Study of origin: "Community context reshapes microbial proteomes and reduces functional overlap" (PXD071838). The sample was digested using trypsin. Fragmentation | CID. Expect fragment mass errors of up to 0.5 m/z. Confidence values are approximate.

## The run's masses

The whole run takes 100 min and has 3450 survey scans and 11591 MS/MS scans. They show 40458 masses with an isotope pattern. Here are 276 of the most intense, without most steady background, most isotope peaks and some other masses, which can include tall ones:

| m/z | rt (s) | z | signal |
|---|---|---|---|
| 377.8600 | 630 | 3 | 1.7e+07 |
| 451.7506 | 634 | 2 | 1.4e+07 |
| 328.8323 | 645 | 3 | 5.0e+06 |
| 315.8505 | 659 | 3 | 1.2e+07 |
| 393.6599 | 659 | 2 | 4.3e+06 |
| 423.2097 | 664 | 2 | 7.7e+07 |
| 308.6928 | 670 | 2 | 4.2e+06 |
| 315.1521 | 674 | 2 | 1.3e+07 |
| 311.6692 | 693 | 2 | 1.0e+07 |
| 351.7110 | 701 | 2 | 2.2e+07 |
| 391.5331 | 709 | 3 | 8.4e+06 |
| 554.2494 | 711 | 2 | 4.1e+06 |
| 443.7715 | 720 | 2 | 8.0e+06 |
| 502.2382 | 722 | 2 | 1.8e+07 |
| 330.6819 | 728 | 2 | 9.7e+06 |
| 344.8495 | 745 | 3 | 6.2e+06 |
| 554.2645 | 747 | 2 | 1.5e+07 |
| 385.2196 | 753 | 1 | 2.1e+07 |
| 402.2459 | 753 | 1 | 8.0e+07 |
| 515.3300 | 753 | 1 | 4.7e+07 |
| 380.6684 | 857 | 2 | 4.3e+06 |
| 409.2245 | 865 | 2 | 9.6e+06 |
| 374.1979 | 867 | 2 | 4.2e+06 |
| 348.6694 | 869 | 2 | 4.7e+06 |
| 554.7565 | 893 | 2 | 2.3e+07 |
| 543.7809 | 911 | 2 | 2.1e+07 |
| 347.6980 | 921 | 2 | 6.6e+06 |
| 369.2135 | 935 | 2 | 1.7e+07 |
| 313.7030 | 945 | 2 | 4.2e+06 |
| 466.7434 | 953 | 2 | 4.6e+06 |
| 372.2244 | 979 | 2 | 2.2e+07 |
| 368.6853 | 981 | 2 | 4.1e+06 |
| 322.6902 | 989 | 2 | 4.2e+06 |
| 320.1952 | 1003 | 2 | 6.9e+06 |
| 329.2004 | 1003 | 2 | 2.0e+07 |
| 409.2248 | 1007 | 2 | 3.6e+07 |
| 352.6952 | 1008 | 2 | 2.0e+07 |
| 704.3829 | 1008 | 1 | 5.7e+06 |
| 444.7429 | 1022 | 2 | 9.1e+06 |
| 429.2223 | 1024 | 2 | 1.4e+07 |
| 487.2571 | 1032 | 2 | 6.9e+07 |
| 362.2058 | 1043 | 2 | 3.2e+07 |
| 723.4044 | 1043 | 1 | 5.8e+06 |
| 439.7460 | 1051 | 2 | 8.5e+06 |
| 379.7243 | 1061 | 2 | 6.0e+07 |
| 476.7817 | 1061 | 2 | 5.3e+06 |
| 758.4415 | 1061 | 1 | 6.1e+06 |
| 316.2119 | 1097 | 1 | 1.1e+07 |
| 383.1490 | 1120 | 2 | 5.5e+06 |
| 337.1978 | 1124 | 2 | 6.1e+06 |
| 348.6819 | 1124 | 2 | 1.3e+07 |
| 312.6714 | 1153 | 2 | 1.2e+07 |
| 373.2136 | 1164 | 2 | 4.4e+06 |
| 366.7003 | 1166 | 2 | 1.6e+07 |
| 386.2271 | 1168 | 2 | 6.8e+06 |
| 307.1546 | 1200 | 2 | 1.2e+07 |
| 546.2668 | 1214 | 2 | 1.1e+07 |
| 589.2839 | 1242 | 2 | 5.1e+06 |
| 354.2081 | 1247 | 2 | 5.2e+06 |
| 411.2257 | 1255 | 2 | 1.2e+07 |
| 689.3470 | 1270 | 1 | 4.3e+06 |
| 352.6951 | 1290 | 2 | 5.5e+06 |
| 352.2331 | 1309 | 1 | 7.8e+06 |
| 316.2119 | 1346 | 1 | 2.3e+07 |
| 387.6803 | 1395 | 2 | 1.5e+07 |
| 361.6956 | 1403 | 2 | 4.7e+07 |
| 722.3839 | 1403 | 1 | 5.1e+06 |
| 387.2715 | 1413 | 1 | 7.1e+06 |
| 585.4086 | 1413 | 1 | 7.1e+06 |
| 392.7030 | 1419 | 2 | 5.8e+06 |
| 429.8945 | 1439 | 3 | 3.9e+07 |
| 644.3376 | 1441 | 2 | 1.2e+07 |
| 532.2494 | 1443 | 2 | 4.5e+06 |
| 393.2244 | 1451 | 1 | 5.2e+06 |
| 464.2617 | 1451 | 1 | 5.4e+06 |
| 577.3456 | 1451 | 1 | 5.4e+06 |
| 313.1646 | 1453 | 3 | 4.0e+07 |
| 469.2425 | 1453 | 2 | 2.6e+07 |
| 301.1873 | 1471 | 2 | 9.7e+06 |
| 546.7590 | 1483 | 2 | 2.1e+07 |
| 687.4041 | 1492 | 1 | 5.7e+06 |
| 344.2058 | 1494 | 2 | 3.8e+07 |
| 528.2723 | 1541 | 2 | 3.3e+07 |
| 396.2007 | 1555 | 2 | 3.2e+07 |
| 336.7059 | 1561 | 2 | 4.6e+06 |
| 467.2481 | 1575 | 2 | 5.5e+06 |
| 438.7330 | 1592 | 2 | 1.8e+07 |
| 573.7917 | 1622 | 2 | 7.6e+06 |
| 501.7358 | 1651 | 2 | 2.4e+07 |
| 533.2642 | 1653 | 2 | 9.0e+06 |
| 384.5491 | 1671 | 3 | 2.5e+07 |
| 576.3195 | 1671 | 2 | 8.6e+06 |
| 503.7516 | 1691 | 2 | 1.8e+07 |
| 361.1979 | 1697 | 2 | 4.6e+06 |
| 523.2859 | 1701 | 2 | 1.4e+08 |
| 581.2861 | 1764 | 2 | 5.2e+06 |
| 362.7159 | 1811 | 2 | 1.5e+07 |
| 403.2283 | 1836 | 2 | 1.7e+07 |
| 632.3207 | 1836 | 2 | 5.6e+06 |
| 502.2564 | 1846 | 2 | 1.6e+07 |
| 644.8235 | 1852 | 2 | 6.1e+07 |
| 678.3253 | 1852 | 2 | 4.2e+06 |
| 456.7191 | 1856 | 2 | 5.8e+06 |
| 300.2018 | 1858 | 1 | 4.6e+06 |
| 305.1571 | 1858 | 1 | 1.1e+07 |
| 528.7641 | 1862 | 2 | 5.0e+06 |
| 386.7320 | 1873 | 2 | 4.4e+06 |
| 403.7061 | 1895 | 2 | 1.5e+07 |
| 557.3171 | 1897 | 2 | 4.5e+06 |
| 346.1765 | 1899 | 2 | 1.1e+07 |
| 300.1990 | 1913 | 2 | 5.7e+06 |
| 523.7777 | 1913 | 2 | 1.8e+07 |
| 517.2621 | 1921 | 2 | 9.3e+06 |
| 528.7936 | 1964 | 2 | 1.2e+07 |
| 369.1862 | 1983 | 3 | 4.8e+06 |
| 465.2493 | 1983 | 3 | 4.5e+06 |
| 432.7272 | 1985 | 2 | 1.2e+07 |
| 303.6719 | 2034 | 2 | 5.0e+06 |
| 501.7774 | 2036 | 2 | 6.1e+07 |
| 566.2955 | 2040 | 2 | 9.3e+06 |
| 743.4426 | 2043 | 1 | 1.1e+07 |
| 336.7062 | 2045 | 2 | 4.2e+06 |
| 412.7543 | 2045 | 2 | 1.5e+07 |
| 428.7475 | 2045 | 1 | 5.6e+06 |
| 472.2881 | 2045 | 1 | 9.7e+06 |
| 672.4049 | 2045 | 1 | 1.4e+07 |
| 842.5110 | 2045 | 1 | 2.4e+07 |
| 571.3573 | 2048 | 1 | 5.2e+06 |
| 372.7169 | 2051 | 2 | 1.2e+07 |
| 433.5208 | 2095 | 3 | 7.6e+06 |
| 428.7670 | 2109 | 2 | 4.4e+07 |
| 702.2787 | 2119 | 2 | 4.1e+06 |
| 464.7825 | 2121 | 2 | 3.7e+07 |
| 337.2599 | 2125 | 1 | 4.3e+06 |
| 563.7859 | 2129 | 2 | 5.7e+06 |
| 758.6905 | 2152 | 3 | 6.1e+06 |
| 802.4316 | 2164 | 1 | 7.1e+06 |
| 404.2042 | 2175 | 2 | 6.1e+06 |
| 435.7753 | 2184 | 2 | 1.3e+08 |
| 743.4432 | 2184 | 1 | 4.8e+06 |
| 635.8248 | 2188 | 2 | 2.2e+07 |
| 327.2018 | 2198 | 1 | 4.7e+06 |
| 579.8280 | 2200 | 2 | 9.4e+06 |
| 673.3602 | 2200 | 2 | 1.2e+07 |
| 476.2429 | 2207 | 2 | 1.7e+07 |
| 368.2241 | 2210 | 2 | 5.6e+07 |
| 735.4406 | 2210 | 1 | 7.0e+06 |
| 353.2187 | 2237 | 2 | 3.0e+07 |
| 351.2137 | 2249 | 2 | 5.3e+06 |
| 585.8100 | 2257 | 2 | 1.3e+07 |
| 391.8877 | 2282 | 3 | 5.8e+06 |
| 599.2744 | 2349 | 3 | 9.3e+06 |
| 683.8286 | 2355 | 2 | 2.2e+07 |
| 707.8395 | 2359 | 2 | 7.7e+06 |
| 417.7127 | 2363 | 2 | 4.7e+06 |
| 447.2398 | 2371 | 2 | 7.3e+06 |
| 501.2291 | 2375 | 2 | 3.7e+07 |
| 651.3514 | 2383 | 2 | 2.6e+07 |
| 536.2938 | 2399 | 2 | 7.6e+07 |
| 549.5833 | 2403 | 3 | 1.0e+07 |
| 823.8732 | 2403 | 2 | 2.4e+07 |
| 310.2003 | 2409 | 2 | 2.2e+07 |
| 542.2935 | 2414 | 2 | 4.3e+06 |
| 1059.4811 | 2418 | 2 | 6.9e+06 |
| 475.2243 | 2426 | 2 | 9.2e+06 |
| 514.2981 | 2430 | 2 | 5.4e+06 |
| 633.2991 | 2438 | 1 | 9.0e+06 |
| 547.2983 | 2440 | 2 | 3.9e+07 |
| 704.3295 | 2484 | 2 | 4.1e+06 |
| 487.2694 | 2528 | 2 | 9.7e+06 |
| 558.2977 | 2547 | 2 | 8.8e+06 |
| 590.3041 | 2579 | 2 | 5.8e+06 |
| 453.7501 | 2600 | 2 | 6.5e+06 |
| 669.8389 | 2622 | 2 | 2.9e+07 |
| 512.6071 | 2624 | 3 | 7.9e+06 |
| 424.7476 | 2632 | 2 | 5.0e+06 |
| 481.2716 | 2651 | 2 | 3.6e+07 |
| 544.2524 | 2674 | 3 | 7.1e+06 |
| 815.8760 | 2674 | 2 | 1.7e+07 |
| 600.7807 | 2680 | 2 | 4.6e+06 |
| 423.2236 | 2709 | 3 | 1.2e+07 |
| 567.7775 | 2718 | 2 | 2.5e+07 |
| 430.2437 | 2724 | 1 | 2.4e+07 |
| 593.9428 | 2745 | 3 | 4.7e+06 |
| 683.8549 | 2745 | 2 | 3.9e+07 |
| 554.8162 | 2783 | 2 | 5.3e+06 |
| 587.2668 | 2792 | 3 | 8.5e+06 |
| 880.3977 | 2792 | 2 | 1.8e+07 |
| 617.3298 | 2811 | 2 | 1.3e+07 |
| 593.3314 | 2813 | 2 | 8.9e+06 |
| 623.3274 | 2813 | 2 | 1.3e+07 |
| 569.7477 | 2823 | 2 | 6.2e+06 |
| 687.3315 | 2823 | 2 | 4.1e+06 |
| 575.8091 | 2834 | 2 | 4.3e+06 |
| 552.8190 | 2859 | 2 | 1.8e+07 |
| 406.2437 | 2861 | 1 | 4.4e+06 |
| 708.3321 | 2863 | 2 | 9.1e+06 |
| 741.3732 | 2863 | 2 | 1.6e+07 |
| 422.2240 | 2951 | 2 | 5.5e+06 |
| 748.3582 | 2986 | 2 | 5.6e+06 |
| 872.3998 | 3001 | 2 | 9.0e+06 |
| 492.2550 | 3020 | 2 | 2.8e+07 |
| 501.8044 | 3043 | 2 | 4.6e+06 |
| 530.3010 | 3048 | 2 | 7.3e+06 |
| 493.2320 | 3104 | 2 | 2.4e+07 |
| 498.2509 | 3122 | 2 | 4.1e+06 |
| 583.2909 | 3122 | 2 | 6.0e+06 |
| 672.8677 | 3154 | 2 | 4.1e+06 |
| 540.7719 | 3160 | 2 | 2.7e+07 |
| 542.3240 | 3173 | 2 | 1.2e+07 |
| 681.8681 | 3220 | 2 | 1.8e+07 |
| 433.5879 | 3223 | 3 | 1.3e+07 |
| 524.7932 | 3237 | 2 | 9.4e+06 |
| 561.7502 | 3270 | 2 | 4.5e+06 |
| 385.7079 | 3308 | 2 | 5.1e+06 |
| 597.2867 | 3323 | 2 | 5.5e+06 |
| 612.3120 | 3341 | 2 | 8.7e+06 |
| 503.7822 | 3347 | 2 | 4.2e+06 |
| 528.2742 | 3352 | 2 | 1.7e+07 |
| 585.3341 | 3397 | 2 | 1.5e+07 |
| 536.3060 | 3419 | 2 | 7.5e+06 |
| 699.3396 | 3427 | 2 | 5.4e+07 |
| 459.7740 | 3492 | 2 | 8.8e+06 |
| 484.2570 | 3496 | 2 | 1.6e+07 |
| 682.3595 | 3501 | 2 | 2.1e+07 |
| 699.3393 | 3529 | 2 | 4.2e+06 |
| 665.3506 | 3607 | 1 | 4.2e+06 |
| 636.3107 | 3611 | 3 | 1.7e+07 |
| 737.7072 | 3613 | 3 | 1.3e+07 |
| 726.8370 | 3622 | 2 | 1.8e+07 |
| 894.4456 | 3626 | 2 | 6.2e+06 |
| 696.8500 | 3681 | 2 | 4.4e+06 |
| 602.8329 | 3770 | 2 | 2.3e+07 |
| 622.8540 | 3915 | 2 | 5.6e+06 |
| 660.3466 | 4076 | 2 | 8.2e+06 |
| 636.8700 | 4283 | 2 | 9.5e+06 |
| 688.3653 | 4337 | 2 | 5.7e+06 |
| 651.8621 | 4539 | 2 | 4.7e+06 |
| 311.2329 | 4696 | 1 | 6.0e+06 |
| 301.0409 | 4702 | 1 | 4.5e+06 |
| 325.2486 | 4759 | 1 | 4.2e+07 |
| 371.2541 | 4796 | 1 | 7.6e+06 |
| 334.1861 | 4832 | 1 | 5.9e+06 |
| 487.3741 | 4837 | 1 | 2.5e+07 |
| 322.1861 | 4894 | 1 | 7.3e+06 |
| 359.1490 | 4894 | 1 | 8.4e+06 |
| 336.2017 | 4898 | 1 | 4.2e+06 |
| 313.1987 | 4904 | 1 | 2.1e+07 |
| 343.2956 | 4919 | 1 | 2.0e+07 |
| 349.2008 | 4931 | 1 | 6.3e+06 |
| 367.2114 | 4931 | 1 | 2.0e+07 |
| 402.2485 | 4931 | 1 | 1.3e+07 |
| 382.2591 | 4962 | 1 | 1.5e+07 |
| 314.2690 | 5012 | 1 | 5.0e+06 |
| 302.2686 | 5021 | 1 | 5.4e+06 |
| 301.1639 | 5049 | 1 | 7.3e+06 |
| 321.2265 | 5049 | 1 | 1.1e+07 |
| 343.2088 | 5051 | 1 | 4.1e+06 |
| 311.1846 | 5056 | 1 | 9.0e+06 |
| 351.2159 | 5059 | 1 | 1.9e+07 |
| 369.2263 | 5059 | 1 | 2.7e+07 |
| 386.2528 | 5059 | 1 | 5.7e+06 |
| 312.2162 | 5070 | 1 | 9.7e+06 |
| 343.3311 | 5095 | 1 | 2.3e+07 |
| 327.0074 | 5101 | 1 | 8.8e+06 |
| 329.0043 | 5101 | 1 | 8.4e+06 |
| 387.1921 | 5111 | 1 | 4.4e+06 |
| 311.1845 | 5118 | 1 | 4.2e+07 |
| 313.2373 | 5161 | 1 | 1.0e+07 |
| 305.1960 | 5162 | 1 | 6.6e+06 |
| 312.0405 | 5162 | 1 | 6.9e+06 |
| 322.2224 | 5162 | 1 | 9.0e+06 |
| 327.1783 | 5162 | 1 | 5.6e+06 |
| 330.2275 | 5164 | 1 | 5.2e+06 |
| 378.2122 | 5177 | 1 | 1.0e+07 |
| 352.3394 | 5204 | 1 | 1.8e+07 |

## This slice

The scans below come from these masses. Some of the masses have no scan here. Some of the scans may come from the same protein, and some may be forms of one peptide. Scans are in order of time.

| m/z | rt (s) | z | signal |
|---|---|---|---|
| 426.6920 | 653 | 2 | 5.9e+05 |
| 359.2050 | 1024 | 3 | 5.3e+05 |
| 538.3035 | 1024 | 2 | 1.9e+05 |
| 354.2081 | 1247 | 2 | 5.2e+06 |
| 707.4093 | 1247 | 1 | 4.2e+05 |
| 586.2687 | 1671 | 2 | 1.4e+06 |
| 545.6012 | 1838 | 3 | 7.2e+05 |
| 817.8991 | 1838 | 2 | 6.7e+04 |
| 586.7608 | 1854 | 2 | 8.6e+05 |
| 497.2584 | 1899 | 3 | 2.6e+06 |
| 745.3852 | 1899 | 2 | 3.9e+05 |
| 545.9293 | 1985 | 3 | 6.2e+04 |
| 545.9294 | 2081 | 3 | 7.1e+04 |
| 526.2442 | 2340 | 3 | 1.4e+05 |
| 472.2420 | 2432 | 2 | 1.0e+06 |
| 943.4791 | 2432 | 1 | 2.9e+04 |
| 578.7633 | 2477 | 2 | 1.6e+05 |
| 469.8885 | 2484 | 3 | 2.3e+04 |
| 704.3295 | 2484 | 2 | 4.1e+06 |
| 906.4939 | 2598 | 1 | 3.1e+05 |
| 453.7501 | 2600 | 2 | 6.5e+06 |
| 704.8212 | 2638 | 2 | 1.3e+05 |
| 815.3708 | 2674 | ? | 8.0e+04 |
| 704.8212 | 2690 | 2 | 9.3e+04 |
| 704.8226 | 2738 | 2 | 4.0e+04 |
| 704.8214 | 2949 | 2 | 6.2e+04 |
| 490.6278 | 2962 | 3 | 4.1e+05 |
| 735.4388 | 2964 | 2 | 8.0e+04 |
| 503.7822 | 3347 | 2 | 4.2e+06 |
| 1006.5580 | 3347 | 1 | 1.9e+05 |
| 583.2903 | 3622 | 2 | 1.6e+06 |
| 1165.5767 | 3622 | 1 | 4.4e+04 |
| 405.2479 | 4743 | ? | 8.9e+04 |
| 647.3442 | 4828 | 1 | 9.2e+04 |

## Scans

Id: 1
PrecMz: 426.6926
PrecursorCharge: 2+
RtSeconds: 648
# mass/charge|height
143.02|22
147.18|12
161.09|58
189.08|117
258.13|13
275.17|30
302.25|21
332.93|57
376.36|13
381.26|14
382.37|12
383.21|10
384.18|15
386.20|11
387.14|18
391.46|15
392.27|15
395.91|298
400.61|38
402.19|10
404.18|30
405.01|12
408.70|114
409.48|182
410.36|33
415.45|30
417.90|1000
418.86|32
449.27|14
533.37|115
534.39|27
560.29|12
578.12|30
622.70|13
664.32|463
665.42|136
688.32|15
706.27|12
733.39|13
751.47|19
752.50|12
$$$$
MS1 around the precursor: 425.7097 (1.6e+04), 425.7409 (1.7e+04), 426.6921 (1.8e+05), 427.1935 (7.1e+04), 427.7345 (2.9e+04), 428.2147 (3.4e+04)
Rank 1: TSMEEQK (prob. 0.99)
Annotated peaks: a2+ at 161.09, b2+ at 189.08, y2+ at 275.17, b3-H2O+ at 302.25, y5++ at 332.93, y3+ at 404.18, prec-H2O++ at 417.90, y4+ at 533.37, y4+ M+1 at 534.39, b5+ at 578.12, y5+ at 664.32, y5+ M+1 at 665.42

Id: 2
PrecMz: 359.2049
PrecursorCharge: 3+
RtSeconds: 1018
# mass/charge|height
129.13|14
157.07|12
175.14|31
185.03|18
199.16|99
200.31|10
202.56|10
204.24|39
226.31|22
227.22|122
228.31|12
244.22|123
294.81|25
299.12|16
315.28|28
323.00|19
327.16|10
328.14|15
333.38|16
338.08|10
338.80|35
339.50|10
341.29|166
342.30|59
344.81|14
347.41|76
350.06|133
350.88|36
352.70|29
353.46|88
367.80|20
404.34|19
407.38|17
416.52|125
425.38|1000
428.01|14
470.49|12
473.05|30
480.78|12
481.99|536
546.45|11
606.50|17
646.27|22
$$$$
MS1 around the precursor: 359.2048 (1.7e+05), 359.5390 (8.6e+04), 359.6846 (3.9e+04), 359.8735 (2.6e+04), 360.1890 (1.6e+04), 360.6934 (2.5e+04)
Rank 1: ILDKTTAEGK (prob. 0.99)
Annotated peaks: a2+ at 199.16, y2+ at 204.24, b2+ at 227.22, y5-H2O++ at 244.22, y6-H2O++ at 294.81, y3-H2O+ at 315.28, prec-H2O+++ at 353.46, y7++ at 367.80, y8-H2O++ at 416.52, y8++ at 425.38, y9++ at 481.99

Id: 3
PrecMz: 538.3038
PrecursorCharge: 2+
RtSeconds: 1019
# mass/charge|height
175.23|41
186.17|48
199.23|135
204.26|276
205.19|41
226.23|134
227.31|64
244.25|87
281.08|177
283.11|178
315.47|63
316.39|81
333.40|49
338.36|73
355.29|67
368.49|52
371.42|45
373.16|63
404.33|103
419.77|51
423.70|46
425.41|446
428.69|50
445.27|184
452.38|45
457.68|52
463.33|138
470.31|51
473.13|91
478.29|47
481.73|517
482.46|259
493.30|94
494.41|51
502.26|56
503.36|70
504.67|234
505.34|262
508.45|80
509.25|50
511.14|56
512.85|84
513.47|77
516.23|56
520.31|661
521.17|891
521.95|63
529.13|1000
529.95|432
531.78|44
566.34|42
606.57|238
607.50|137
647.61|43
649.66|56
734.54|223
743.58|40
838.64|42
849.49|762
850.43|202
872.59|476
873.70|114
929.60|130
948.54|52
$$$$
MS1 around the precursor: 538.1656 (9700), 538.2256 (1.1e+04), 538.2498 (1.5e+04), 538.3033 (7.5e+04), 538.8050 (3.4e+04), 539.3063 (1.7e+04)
Same neutral mass as scan 2, at another charge and at about the same time. The peaks in common include scan 2's b2+, y2+, y8++ and y9++.
Rank 1: ILDKTTAEGK (prob. 0.99)
Annotated peaks: y2-H2O+ at 186.17, a2+ at 199.23, y2+ at 204.26, b2+ at 227.31, y5-H2O++ at 244.25, y3+ at 333.40, y4+ at 404.33, y8++ at 425.41, b4-H2O+ at 452.38, b4+ at 470.31, y9++ at 481.73, y5+ at 505.34, prec-H2O++ at 529.13, y7+ at 734.54, b7+ at 743.58, y8+ at 849.49, y8+ M+1 at 850.43, b8+ at 872.59, b8+ M+1 at 873.70, b9+ at 929.60

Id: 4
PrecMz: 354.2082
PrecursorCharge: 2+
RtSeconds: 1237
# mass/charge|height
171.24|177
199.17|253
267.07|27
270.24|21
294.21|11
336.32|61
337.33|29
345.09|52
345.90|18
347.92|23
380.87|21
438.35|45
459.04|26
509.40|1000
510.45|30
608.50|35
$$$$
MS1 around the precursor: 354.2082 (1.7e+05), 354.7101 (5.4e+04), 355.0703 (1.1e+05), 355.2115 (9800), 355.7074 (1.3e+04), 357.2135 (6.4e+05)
Rank 1: VVAGSFK (prob. 0.99)
Annotated peaks: a2+ at 171.24, b2+ at 199.17, b3+ at 270.24, y2+ at 294.21, y4+ at 438.35, y5+ at 509.40, y5+ M+1 at 510.45, y6+ at 608.50

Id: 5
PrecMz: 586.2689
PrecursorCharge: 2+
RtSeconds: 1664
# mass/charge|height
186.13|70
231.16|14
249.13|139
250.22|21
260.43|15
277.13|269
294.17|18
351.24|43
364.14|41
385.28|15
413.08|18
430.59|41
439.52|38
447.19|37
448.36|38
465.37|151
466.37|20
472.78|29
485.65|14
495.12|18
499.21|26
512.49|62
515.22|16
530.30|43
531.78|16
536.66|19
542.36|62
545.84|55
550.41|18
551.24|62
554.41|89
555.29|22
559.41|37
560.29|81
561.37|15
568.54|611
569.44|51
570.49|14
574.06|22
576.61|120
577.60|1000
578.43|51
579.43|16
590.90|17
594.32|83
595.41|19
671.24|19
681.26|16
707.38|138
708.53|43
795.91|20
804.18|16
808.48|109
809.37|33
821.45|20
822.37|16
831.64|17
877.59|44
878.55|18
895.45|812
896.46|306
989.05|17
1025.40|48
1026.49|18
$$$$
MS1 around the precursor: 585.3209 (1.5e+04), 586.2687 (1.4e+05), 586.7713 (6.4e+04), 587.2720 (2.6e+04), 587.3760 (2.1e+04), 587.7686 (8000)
Rank 1: FESTLENGM(ox)K (prob. 0.99)
Annotated peaks: a2+ at 249.13, b2+ at 277.13, y3+ at 351.24, b3+ at 364.14, y4+ or b4+ at 465.37, b5-H2O+ at 560.29, b5-H2O+ M+1 at 561.37, prec-H2O++ at 577.60, y5+ at 594.32, y5+ M+1 at 595.41, y6+ or b6+ at 707.38, y7+ at 808.48, y7+ M+1 at 809.37, b7+ at 821.45, y8-H2O+ at 877.59, y8+ at 895.45, y8+ M+1 at 896.46, b9+ at 1025.40, b9+ M+1 at 1026.49

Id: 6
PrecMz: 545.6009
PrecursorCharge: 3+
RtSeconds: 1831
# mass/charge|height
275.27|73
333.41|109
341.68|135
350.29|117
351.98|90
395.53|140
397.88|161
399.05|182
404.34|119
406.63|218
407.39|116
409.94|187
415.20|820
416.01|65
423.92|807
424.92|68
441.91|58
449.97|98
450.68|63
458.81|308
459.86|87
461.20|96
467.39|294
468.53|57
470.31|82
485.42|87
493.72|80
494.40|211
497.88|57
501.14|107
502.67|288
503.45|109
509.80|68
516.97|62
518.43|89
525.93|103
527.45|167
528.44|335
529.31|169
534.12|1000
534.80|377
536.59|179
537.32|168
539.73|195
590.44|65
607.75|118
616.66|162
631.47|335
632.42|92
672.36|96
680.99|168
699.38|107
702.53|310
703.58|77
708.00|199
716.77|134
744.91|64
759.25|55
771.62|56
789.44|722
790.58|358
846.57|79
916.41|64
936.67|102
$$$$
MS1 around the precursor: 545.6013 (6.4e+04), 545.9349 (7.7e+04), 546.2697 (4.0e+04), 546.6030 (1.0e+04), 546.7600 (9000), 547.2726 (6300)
Rank 1: ARDNQNFSANLEAGK (prob. 0.99)
Annotated peaks: y3+ at 275.27, b6++ at 350.29, y7++ at 351.98, y8++ at 395.53, y4+ at 404.34, b7++ at 423.92, b8++ at 467.39, y10-H2O++ at 516.97, y10++ at 525.93, prec-H2O+++ at 539.73, b11++ at 616.66, y6+ at 631.47, y6+ M+1 at 632.42, b12++ at 680.99, b6+ at 699.38, y7+ at 702.53, y7+ M+1 at 703.58, b13++ at 716.77, b14++ at 744.91, y8+ at 789.44, y8+ M+1 at 790.58, b7+ at 846.57, y9+ at 936.67

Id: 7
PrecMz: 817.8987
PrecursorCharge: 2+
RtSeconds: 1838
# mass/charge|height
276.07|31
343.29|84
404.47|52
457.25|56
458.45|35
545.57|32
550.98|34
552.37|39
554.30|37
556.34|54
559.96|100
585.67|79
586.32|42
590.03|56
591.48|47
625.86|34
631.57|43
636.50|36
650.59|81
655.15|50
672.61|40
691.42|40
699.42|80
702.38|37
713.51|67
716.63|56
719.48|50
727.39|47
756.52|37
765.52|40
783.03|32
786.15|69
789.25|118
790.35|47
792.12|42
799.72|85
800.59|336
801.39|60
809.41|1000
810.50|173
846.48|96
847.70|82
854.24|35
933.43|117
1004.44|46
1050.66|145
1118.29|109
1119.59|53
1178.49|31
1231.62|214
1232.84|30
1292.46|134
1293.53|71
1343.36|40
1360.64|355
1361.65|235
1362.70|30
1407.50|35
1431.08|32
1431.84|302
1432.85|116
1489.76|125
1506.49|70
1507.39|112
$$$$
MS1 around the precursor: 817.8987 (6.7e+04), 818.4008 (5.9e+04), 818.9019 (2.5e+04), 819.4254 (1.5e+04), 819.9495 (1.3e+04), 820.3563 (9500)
The same neutral mass as scan 6, at another charge and at about the same time. Recurring here: scan 6's b6+, b7+, y4+, y6+, y7+ and y8+.
Rank 1: ARDNQNFSANLEAGK (prob. 0.99)
Annotated peaks: b3+ at 343.29, y4+ at 404.47, b4+ at 457.25, b10++ at 559.96, y11++ at 590.03, y6+ at 631.57, b6+ at 699.42, y7+ at 702.38, y8+ at 789.25, y8+ M+1 at 790.35, b7+ at 846.48, b8+ at 933.43, b9+ at 1004.44, y10+ at 1050.66, b10+ at 1118.29, b11+ at 1231.62, y12+ at 1292.46, y12+ M+1 at 1293.53, b12+ at 1360.64, b12+ M+1 at 1361.65, b13+ at 1431.84, b13+ M+1 at 1432.85

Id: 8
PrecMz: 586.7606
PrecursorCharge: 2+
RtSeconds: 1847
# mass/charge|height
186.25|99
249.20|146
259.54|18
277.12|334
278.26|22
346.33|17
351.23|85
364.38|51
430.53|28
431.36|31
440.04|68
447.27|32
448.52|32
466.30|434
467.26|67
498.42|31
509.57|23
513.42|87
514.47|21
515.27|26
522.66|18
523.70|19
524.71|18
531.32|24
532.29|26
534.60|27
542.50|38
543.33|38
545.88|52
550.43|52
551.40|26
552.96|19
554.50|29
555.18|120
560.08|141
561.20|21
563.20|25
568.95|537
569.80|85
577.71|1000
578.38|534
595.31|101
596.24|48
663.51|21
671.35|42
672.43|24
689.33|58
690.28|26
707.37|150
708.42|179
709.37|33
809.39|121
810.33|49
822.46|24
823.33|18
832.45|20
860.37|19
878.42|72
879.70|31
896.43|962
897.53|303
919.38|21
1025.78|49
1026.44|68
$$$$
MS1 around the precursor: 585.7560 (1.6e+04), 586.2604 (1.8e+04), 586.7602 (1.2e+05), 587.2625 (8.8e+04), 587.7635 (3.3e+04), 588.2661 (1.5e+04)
Rank 1: FESTLEN(deam)GM(ox)K (prob. 0.99)
Annotated peaks: a2+ at 249.20, b2+ at 277.12, y3+ at 351.23, b4-H2O+ at 447.27, y4+ at 466.30, y4+ M+1 at 467.26, y9++ at 513.42, prec-H2O++ at 577.71, y5+ at 595.31, y5+ M+1 at 596.24, b6-H2O+ at 689.33, b6+ at 707.37, y6+ at 708.42, y6+ M+1 at 709.37, y7+ at 809.39, y7+ M+1 at 810.33, b7+ at 822.46, y8-H2O+ at 878.42, y8+ at 896.43, y8+ M+1 at 897.53, b9+ at 1026.44

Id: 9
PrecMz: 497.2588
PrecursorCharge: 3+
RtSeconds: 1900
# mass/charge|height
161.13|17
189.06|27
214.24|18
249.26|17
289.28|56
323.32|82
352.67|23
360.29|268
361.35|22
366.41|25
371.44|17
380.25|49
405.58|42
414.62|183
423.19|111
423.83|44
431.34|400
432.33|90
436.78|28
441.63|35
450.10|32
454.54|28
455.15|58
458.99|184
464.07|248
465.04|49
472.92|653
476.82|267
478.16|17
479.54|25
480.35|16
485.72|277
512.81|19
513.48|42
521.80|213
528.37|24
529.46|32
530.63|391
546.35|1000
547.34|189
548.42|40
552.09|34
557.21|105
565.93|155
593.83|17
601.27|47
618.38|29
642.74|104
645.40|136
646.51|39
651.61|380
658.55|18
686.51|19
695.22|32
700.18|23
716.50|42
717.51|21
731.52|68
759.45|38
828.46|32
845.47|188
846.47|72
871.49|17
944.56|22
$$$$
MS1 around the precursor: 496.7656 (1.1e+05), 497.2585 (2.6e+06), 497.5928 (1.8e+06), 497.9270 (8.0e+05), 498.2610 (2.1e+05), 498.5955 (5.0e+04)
Rank 1: TSDKVSLNVDAANR (prob. 0.99)
Annotated peaks: b2+ at 189.06, y2+ at 289.28, y6++ at 323.32, y3+ at 360.29, y3+ M+1 at 361.35, b7++ at 366.41, y7++ at 380.25, b8-H2O++ or b8-NH3++ at 414.62, b8++ at 423.19, y4+ at 431.34, y8++ at 436.78, b9-H2O++ or y13+++ at 464.07, b9++ at 472.92, y5-H2O+ at 528.37, b10++ at 530.63, y5+ at 546.35, y5+ M+1 at 547.34, b11-H2O++ or b11-NH3++ at 557.21, b11++ at 565.93, b6+ at 618.38, y6+ at 645.40, y6+ M+1 at 646.51, y12++ at 651.61, b7+ at 731.52, y7+ at 759.45, b8-NH3+ at 828.46, b8+ at 845.47, b8+ M+1 at 846.47, b9+ at 944.56

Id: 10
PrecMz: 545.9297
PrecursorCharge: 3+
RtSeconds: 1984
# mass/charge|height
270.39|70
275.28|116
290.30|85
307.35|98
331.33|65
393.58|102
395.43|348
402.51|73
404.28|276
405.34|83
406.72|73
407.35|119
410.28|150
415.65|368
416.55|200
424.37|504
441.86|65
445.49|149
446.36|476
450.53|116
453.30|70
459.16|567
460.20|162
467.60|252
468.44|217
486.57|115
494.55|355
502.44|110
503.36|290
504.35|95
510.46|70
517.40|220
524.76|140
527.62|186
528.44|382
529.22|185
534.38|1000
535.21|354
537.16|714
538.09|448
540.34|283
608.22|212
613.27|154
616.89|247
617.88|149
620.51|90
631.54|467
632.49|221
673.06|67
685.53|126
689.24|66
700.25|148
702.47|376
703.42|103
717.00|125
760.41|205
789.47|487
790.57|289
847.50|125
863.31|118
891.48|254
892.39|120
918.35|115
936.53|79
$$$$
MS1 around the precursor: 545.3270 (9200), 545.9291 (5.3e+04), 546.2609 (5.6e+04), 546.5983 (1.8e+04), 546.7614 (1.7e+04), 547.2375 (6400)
Rank 1: ARDNQN(deam)FSANLEAGK (prob. 0.40); alternatively ARDN(deam)QNFSANLEAGK (prob. 0.35); alternatively ARDNQ(deam)NFSANLEAGK (prob. 0.25)
Localization is not certain.
Annotated peaks for the leading candidate: y3+ at 275.28, y8++ at 395.43, y4+ at 404.28, y4+ M+1 at 405.34, b7++ at 424.37, b9++ at 503.36, y5+ at 517.40, prec-H2O+++ at 540.34, b11++ at 616.89, y6+ at 631.54, y6+ M+1 at 632.49, y7+ at 702.47, y7+ M+1 at 703.42, b13++ at 717.00, y8+ at 789.47, y8+ M+1 at 790.57, b7+ at 847.50, y9+ at 936.53

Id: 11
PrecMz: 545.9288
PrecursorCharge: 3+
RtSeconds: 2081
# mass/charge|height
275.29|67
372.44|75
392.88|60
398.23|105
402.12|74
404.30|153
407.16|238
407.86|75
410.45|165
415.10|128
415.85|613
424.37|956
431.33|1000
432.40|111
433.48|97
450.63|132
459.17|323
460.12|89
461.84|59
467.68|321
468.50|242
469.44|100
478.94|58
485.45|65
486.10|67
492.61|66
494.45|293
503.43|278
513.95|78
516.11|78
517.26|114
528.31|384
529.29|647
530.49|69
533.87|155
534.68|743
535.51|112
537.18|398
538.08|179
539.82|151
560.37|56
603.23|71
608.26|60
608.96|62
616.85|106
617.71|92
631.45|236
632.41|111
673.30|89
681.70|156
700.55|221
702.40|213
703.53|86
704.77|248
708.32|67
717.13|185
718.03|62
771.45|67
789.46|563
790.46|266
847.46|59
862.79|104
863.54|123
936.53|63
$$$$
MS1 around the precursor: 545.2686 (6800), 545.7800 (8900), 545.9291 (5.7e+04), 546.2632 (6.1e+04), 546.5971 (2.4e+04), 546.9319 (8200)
Rank 1: ARDN(deam)QNFSANLEAGK (prob. 0.35); alternatively ARDNQN(deam)FSANLEAGK (prob. 0.30); alternatively ARDNQ(deam)NFSANLEAGK (prob. 0.30)
Localization is not certain.
Annotated peaks for the leading candidate: y3+ at 275.29, y4+ at 404.30, b7++ at 424.37, b8++ at 467.68, b9-H2O++ at 494.45, b9++ at 503.43, b10++ at 560.37, b11++ at 616.85, y6+ at 631.45, y6+ M+1 at 632.41, b12++ at 681.70, y7+ at 702.40, y7+ M+1 at 703.53, y13++ at 704.77, b13++ at 717.13, y8-H2O+ at 771.45, y8+ at 789.46, y8+ M+1 at 790.46, b7+ at 847.46, y9+ at 936.53

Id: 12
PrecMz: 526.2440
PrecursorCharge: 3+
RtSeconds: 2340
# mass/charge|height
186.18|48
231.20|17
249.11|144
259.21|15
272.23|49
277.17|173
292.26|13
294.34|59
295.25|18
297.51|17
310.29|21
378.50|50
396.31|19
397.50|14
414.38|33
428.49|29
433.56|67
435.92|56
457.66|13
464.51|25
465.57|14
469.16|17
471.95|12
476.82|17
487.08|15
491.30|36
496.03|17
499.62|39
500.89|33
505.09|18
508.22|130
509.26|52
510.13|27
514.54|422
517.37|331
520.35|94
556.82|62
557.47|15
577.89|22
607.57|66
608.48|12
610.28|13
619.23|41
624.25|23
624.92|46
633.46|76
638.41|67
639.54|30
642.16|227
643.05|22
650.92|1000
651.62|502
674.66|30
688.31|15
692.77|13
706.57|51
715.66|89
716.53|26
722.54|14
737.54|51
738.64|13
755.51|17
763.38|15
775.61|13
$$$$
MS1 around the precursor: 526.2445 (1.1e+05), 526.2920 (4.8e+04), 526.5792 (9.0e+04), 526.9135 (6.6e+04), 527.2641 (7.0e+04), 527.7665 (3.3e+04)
Rank 1: FESTLEN(deam)GM(ox)KEFK (prob. 0.90)
Annotated peaks: a2+ at 249.11, b2+ at 277.17, y2+ at 294.34, y7++ at 435.92, prec-H2O+++ at 520.35, y9++ at 556.82, b10++ at 577.89, y10++ at 607.57, b11++ or y11-H2O++ at 642.16, y11++ at 650.92, y12++ or b12++ at 715.66

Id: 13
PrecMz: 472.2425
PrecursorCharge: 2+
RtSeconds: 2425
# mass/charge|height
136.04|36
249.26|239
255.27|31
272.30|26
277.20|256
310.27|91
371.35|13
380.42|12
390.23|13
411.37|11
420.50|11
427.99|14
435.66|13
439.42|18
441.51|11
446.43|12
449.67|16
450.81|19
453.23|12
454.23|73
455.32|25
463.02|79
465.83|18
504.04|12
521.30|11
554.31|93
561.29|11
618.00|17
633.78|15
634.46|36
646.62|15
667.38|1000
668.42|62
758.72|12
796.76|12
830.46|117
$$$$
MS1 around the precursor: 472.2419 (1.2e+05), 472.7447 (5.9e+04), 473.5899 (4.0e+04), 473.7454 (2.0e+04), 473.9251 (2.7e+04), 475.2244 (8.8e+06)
Rank 1: IYIDEYK (prob. 0.99)
Annotated peaks: imm. Y at 136.04, a2+ at 249.26, b2+ at 277.20, y2+ at 310.27, y4+ at 554.31, b5+ at 634.46, y5+ at 667.38, y5+ M+1 at 668.42, y6+ at 830.46

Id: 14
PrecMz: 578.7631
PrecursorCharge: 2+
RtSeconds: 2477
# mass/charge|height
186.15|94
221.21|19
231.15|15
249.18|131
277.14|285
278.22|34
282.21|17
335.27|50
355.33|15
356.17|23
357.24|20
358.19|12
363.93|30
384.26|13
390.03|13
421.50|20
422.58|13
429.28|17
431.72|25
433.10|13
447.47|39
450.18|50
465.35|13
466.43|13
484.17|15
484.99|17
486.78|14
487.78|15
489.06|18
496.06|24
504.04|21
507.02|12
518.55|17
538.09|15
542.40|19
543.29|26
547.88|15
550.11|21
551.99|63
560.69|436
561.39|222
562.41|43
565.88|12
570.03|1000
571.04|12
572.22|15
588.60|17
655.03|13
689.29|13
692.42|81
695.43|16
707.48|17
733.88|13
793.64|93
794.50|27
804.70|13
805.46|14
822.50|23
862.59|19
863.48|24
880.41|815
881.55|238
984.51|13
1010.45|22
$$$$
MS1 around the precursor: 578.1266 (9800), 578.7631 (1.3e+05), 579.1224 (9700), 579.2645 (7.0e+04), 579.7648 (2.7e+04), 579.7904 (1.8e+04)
Compared with scan 8, this peptide measures about 15.99 Da lighter. The peaks in common include that scan's b2+ and b7+. Moved by the same mass: scan 8's b9+ to 1010.45, y3+ to 335.27, y4+ to 450.18, y6+ to 692.42, y8+ to 880.41.
Rank 1: FESTLEN(deam)GMK (prob. 0.99)
Annotated peaks: a2+ at 249.18, b2+ at 277.14, y2+ at 278.22, y3+ at 335.27, y8-H2O++ at 431.72, y4+ at 450.18, y5-H2O+ or b5-NH3+ at 561.39, prec-H2O++ at 570.03, y6+ at 692.42, b7+ at 822.50, y8-NH3+ at 863.48, y8+ at 880.41, y8+ M+1 at 881.55, b9+ at 1010.45

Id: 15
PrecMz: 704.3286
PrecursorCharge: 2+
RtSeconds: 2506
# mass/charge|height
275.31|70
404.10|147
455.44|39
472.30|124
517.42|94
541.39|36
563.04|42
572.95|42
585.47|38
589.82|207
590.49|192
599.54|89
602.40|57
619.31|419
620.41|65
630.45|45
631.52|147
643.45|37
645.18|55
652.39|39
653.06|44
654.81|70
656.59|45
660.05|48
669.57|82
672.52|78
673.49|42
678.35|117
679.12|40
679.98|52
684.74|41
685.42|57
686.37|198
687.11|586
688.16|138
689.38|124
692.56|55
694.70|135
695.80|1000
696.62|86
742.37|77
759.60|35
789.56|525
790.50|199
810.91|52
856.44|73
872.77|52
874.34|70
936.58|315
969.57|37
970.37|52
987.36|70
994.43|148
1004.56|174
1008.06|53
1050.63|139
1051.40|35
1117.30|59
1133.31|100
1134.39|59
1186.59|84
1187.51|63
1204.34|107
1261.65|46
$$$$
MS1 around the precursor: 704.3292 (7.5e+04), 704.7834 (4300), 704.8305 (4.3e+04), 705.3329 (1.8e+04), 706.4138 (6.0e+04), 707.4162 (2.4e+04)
Compared with scan 6, the neutral mass is about 227.14 Da lighter. Shared peaks include scan 6's y3+, y6+, y8+ and y9+. Shifted by that mass: scan 6's b6+ to 472.30 (b4+ here), b7+ to 619.31 (b5+ here).
Rank 1: DNQNFSANLEAGK (prob. 0.99)
Annotated peaks: y3+ at 275.31, b4+ at 472.30, y5+ at 517.42, y11++ at 589.82, b5-NH3+ at 602.40, b5+ at 619.31, b5+ M+1 at 620.41, y6+ at 631.52, a6+ at 678.35, y7-NH3+ at 685.42, prec-H2O++ at 695.80, y8+ at 789.56, y8+ M+1 at 790.50, b8-NH3+ at 874.34, y9+ at 936.58, b9+ at 1004.56, y10+ at 1050.63, b11-H2O+ at 1186.59, b12+ at 1261.65

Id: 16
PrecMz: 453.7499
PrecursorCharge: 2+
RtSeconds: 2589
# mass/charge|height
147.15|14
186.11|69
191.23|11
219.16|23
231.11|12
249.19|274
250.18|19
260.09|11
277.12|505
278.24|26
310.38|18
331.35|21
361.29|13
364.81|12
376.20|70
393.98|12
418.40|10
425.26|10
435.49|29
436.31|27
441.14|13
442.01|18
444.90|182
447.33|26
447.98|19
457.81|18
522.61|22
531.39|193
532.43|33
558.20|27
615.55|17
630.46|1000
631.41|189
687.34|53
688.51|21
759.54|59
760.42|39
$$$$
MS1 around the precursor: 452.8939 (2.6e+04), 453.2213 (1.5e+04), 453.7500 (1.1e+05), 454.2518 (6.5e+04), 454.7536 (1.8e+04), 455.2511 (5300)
Rank 1: FEVAEAIK (prob. 0.99)
Annotated peaks: y1+ at 147.15, a2+ at 249.19, b2+ at 277.12, y3+ at 331.35, b3+ at 376.20, prec-H2O++ at 444.90, b4+ at 447.33, y5+ at 531.39, y5+ M+1 at 532.43, b5-H2O+ at 558.20, y6+ at 630.46, y6+ M+1 at 631.41, y7+ at 759.54, b7+ at 760.42

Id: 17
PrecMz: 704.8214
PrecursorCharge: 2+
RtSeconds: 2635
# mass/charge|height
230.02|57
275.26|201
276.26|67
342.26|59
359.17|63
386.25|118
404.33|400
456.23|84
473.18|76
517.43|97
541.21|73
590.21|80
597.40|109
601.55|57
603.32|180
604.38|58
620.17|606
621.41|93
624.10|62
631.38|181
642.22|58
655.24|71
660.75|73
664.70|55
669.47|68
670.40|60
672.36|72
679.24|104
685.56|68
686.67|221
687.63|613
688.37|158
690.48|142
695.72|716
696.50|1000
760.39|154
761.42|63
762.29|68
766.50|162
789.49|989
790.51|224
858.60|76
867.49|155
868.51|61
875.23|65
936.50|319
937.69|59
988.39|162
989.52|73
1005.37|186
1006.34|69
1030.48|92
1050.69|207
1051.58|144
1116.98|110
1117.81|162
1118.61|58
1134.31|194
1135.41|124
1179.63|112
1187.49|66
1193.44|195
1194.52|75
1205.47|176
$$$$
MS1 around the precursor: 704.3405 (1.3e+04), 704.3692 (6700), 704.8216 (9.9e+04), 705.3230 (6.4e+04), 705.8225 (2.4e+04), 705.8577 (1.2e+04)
Compared with scan 15, the neutral mass is about 0.99 Da heavier. Recurring here: that scan's y3+, y5+, y6+, y8+, y9+, y10+ and y11++.
Rank 1: DNQ(deam)NFSANLEAGK (prob. 0.85); alternatively DNQN(deam)FSANLEAGK (prob. 0.10); alternatively DN(deam)QNFSANLEAGK (prob. 0.05)
Localization is not certain.
Annotated peaks for the leading candidate: b2+ at 230.02, y3+ at 275.26, b3-NH3+ at 342.26, b3+ at 359.17, y4-H2O+ or y8-H2O++ at 386.25, y4+ at 404.33, b4-NH3+ at 456.23, b4+ at 473.18, y5+ at 517.43, y11++ at 590.21, b5-NH3+ at 603.32, b5-NH3+ M+1 at 604.38, b5+ at 620.17, y6+ at 631.38, prec-H2O++ at 695.72, b7-H2O+ at 760.39, y8+ at 789.49, y8+ M+1 at 790.51, b8-NH3+ at 875.23, y9+ at 936.50, y9+ M+1 at 937.69, b9-NH3+ at 988.39, b9-NH3+ M+1 at 989.52, b9+ at 1005.37, b9+ M+1 at 1006.34, y10+ at 1050.69, y10+ M+1 at 1051.58, b10+ at 1134.31, b10+ M+1 at 1135.41, y11+ at 1179.63, b11-H2O+ at 1187.49, b11+ at 1205.47

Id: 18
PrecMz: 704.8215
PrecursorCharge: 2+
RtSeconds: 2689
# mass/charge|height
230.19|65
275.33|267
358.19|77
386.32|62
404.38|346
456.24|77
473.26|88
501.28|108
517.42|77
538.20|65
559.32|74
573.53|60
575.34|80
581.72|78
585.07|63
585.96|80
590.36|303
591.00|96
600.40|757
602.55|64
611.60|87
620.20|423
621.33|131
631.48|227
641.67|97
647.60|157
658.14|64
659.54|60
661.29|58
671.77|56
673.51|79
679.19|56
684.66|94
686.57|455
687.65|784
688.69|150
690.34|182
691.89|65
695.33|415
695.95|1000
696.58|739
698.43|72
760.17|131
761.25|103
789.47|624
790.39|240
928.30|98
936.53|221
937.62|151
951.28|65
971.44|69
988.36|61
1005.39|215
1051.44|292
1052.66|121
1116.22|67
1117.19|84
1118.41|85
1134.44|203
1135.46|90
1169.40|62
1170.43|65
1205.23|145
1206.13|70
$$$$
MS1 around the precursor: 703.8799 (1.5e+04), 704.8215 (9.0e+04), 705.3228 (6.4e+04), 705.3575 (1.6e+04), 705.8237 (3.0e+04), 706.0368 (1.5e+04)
Same precursor as scan 17. A modification may sit on another residue here, which would move the fragments between the two sites. Recurring here: that scan's b10+, y3+, y4+, y5+, y6+, y8+, y9+ and y11++.
Rank 1: DNQN(deam)FSANLEAGK (prob. 0.98)
Annotated peaks: b2+ at 230.19, y3+ at 275.33, b3+ at 358.19, y4+ at 404.38, b4-NH3+ at 456.24, b4+ at 473.26, y5+ at 517.42, y11++ at 590.36, b5+ at 620.20, b5+ M+1 at 621.33, y6+ at 631.48, y12++ at 647.60, a6+ at 679.19, b6-NH3+ at 690.34, prec-H2O++ at 695.95, b7-H2O+ at 760.17, y8+ at 789.47, y8+ M+1 at 790.39, y9+ at 936.53, y9+ M+1 at 937.62, b9-NH3+ at 988.36, b9+ at 1005.39, y10+ at 1051.44, b10+ at 1134.44, b10+ M+1 at 1135.46

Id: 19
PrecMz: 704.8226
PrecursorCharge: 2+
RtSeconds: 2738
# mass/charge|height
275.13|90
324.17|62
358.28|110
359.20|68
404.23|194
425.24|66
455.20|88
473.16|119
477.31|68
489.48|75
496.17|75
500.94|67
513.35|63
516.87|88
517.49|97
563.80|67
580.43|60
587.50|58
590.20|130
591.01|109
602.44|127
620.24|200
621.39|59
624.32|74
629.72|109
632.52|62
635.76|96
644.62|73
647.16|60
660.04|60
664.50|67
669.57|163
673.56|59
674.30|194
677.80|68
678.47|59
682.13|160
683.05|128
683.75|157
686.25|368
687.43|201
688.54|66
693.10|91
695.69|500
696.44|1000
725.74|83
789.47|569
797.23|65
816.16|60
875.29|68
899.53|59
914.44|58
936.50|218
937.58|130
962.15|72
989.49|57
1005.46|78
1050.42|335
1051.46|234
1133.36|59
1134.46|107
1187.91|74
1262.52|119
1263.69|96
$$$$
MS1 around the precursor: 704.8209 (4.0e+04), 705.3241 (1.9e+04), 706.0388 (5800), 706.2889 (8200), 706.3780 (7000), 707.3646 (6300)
Same precursor as scan 18. Recurring here: that scan's b4+, b5+, b9+, b10+, y3+, y4+, y8+ and y9+.
Rank 1: DNQN(deam)FSANLEAGK (prob. 0.60); alternatively DNQ(deam)NFSANLEAGK (prob. 0.20); alternatively DN(deam)QNFSANLEAGK (prob. 0.20)
Localization is not certain.
Annotated peaks for the leading candidate: y3+ at 275.13, b3+ at 358.28, y4+ at 404.23, b4-H2O+ at 455.20, b4+ at 473.16, y10-H2O++ or y5+ at 517.49, b5+ at 620.24, b5+ M+1 at 621.39, prec-H2O++ at 695.69, y8+ at 789.47, b8-NH3+ at 875.29, y9+ at 936.50, y9+ M+1 at 937.58, b9+ at 1005.46, b10+ at 1134.46, b12+ at 1262.52, b12+ M+1 at 1263.69

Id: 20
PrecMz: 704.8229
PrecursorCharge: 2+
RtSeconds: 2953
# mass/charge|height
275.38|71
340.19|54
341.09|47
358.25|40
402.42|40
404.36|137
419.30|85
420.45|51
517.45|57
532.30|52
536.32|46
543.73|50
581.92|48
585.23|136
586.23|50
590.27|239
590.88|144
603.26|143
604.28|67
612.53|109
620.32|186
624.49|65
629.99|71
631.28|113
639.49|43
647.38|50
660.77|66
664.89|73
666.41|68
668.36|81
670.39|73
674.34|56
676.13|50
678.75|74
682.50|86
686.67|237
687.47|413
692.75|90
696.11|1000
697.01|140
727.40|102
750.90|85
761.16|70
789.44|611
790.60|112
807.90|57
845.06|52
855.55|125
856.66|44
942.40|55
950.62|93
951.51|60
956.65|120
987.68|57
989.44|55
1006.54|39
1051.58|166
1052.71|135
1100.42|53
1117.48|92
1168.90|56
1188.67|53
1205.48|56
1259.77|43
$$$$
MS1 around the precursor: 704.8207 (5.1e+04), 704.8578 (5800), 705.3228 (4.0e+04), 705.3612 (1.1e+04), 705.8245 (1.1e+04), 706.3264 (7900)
The same precursor as scan 18, but 4 min later. The peaks in common include scan 18's y3+, y4+, y5+, y6+, y8+, y10+, y11++ and y12++.
Rank 1: DNQN(deam)FSANLEAGK (prob. 0.95)
Annotated peaks: y3+ at 275.38, b3-H2O+ at 340.19, b3+ at 358.25, y4+ at 404.36, y5+ at 517.45, y11++ at 590.27, b5-NH3+ at 603.26, b5-NH3+ M+1 at 604.28, b5+ at 620.32, y6+ at 631.28, y12++ at 647.38, prec-H2O++ at 696.11, y8+ at 789.44, y8+ M+1 at 790.60, y10+ at 1051.58, y10+ M+1 at 1052.71, b10-NH3+ at 1117.48, b11-NH3+ at 1188.67, b11+ at 1205.48

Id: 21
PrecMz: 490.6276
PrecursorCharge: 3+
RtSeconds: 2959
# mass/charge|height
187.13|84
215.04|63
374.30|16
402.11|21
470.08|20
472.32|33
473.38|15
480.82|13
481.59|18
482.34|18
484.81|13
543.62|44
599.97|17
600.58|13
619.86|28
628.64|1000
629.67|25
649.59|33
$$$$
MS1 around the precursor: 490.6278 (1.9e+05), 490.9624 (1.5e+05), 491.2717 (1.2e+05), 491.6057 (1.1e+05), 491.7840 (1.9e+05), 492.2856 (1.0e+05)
Rank 1: TLGLNKDQILGVAK (prob. 0.90)
Annotated peaks: a2+ at 187.13, b2+ at 215.04, y10++ at 543.62, y12++ at 628.64

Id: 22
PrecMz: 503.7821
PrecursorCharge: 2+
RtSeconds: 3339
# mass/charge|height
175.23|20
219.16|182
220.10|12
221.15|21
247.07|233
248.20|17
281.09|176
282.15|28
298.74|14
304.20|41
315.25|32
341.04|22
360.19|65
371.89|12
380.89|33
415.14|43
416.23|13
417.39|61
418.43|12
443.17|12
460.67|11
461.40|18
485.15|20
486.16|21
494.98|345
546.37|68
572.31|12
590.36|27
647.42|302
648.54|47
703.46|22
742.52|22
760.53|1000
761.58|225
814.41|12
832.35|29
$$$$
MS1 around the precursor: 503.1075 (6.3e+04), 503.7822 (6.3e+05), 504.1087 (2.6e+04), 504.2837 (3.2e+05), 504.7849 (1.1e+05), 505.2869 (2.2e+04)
Rank 1: FVLTELER (prob. 0.99)
Annotated peaks: a2+ at 219.16, b2+ at 247.07, y2+ at 304.20, y5-H2O++ at 315.25, b3+ at 360.19, y6++ at 380.89, y3+ at 417.39, y3+ M+1 at 418.43, prec-H2O++ at 494.98, y4+ at 546.37, b5+ at 590.36, y5+ at 647.42, y5+ M+1 at 648.54, b6+ at 703.46, y6-H2O+ at 742.52, y6+ at 760.53, y6+ M+1 at 761.58, b7+ at 832.35

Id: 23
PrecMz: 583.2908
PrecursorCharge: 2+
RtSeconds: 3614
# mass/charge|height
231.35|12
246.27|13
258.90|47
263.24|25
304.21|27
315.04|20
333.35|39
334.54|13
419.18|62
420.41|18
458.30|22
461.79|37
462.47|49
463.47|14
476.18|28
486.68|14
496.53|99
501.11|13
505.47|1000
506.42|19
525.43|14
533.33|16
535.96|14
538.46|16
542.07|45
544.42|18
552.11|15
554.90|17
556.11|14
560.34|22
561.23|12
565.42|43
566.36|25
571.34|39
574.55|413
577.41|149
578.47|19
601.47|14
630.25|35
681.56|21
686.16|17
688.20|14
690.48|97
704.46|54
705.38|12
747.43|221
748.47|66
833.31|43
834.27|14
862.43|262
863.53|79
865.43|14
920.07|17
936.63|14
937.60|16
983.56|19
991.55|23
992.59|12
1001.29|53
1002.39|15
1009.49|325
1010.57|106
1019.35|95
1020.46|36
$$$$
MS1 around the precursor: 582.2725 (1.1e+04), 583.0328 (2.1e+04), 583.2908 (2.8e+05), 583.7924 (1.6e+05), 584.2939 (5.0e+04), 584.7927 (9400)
Rank 1: GVFDGLDESVK (prob. 0.99)
Annotated peaks: b3+ at 304.21, y3+ at 333.35, b4+ at 419.18, b5-H2O+ at 458.30, y4+ at 462.47, y4+ M+1 at 463.47, b5+ at 476.18, y9-H2O++ at 496.53, y9++ at 505.47, y5-NH3+ at 560.34, b6-H2O+ at 571.34, prec-H2O++ at 574.55, y5+ at 577.41, y5+ M+1 at 578.47, y6+ at 690.48, b7+ at 704.46, b7+ M+1 at 705.38, y7+ at 747.43, y7+ M+1 at 748.47, b8+ at 833.31, b8+ M+1 at 834.27, y8+ at 862.43, y8+ M+1 at 863.53, y9+ at 1009.49, y9+ M+1 at 1010.57, b10+ at 1019.35, b10+ M+1 at 1020.46

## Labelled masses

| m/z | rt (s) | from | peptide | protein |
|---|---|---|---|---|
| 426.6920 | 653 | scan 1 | TSMEEQK | alaS |
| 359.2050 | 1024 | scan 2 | ILDKTTAEGK | alaS |
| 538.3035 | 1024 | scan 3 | ILDKTTAEGK | alaS |
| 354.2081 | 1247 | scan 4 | VVAGSFK | alaS |
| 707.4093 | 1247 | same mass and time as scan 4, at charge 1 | VVAGSFK | alaS |
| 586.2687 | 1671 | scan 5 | FESTLENGM(ox)K | alaS |
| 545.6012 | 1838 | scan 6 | ARDNQNFSANLEAGK | alaS |
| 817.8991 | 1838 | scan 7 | ARDNQNFSANLEAGK | alaS |
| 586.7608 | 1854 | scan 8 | FESTLEN(deam)GM(ox)K | alaS |
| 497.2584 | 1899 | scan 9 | TSDKVSLNVDAANR | alaS |
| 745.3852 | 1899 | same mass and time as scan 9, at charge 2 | TSDKVSLNVDAANR | alaS |
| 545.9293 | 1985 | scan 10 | ARDNQN(deam)FSANLEAGK (site uncertain) | alaS |
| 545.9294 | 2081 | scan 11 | ARDN(deam)QNFSANLEAGK (site uncertain) | alaS |
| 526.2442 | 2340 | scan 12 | FESTLEN(deam)GM(ox)KEFK | alaS |
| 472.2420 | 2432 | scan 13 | IYIDEYK | alaS |
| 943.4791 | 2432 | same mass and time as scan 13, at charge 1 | IYIDEYK | alaS |
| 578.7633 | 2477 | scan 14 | FESTLEN(deam)GMK | alaS |
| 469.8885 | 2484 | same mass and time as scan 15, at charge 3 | DNQNFSANLEAGK | alaS |
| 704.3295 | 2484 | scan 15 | DNQNFSANLEAGK | alaS |
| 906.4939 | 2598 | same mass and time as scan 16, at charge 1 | FEVAEAIK | alaS |
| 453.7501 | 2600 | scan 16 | FEVAEAIK | alaS |
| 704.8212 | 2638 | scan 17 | DNQ(deam)NFSANLEAGK (site uncertain) | alaS |
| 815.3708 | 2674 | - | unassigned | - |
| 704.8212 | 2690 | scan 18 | DNQN(deam)FSANLEAGK | alaS |
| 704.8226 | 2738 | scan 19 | DNQN(deam)FSANLEAGK (site uncertain) | alaS |
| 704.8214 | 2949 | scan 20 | DNQN(deam)FSANLEAGK | alaS |
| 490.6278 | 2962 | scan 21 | TLGLNKDQILGVAK | alaS |
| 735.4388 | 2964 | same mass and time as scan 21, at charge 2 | TLGLNKDQILGVAK | alaS |
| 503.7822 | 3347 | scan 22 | FVLTELER | alaS |
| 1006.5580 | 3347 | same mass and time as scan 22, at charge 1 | FVLTELER | alaS |
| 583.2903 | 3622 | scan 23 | GVFDGLDESVK | alaS |
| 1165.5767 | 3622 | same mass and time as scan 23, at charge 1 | GVFDGLDESVK | alaS |
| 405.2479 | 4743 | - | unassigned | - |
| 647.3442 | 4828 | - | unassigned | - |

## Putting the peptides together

- Scans 1, 2, 3, 4, 5, 6, 7, 8, 9, 10, 11, 12, 13, 14, 15, 16, 17, 18, 19, 20, 21, 22 and 23: 13 peptides of Alanine--tRNA ligase (alaS, A0A1M5ZIY5, Butyrivibrio fibrisolvens). These scans cover residues 319-339, 351-358, 363-375, 377-386, 426-432, 435-460, 525-532 and 544-564 of its 884 residues.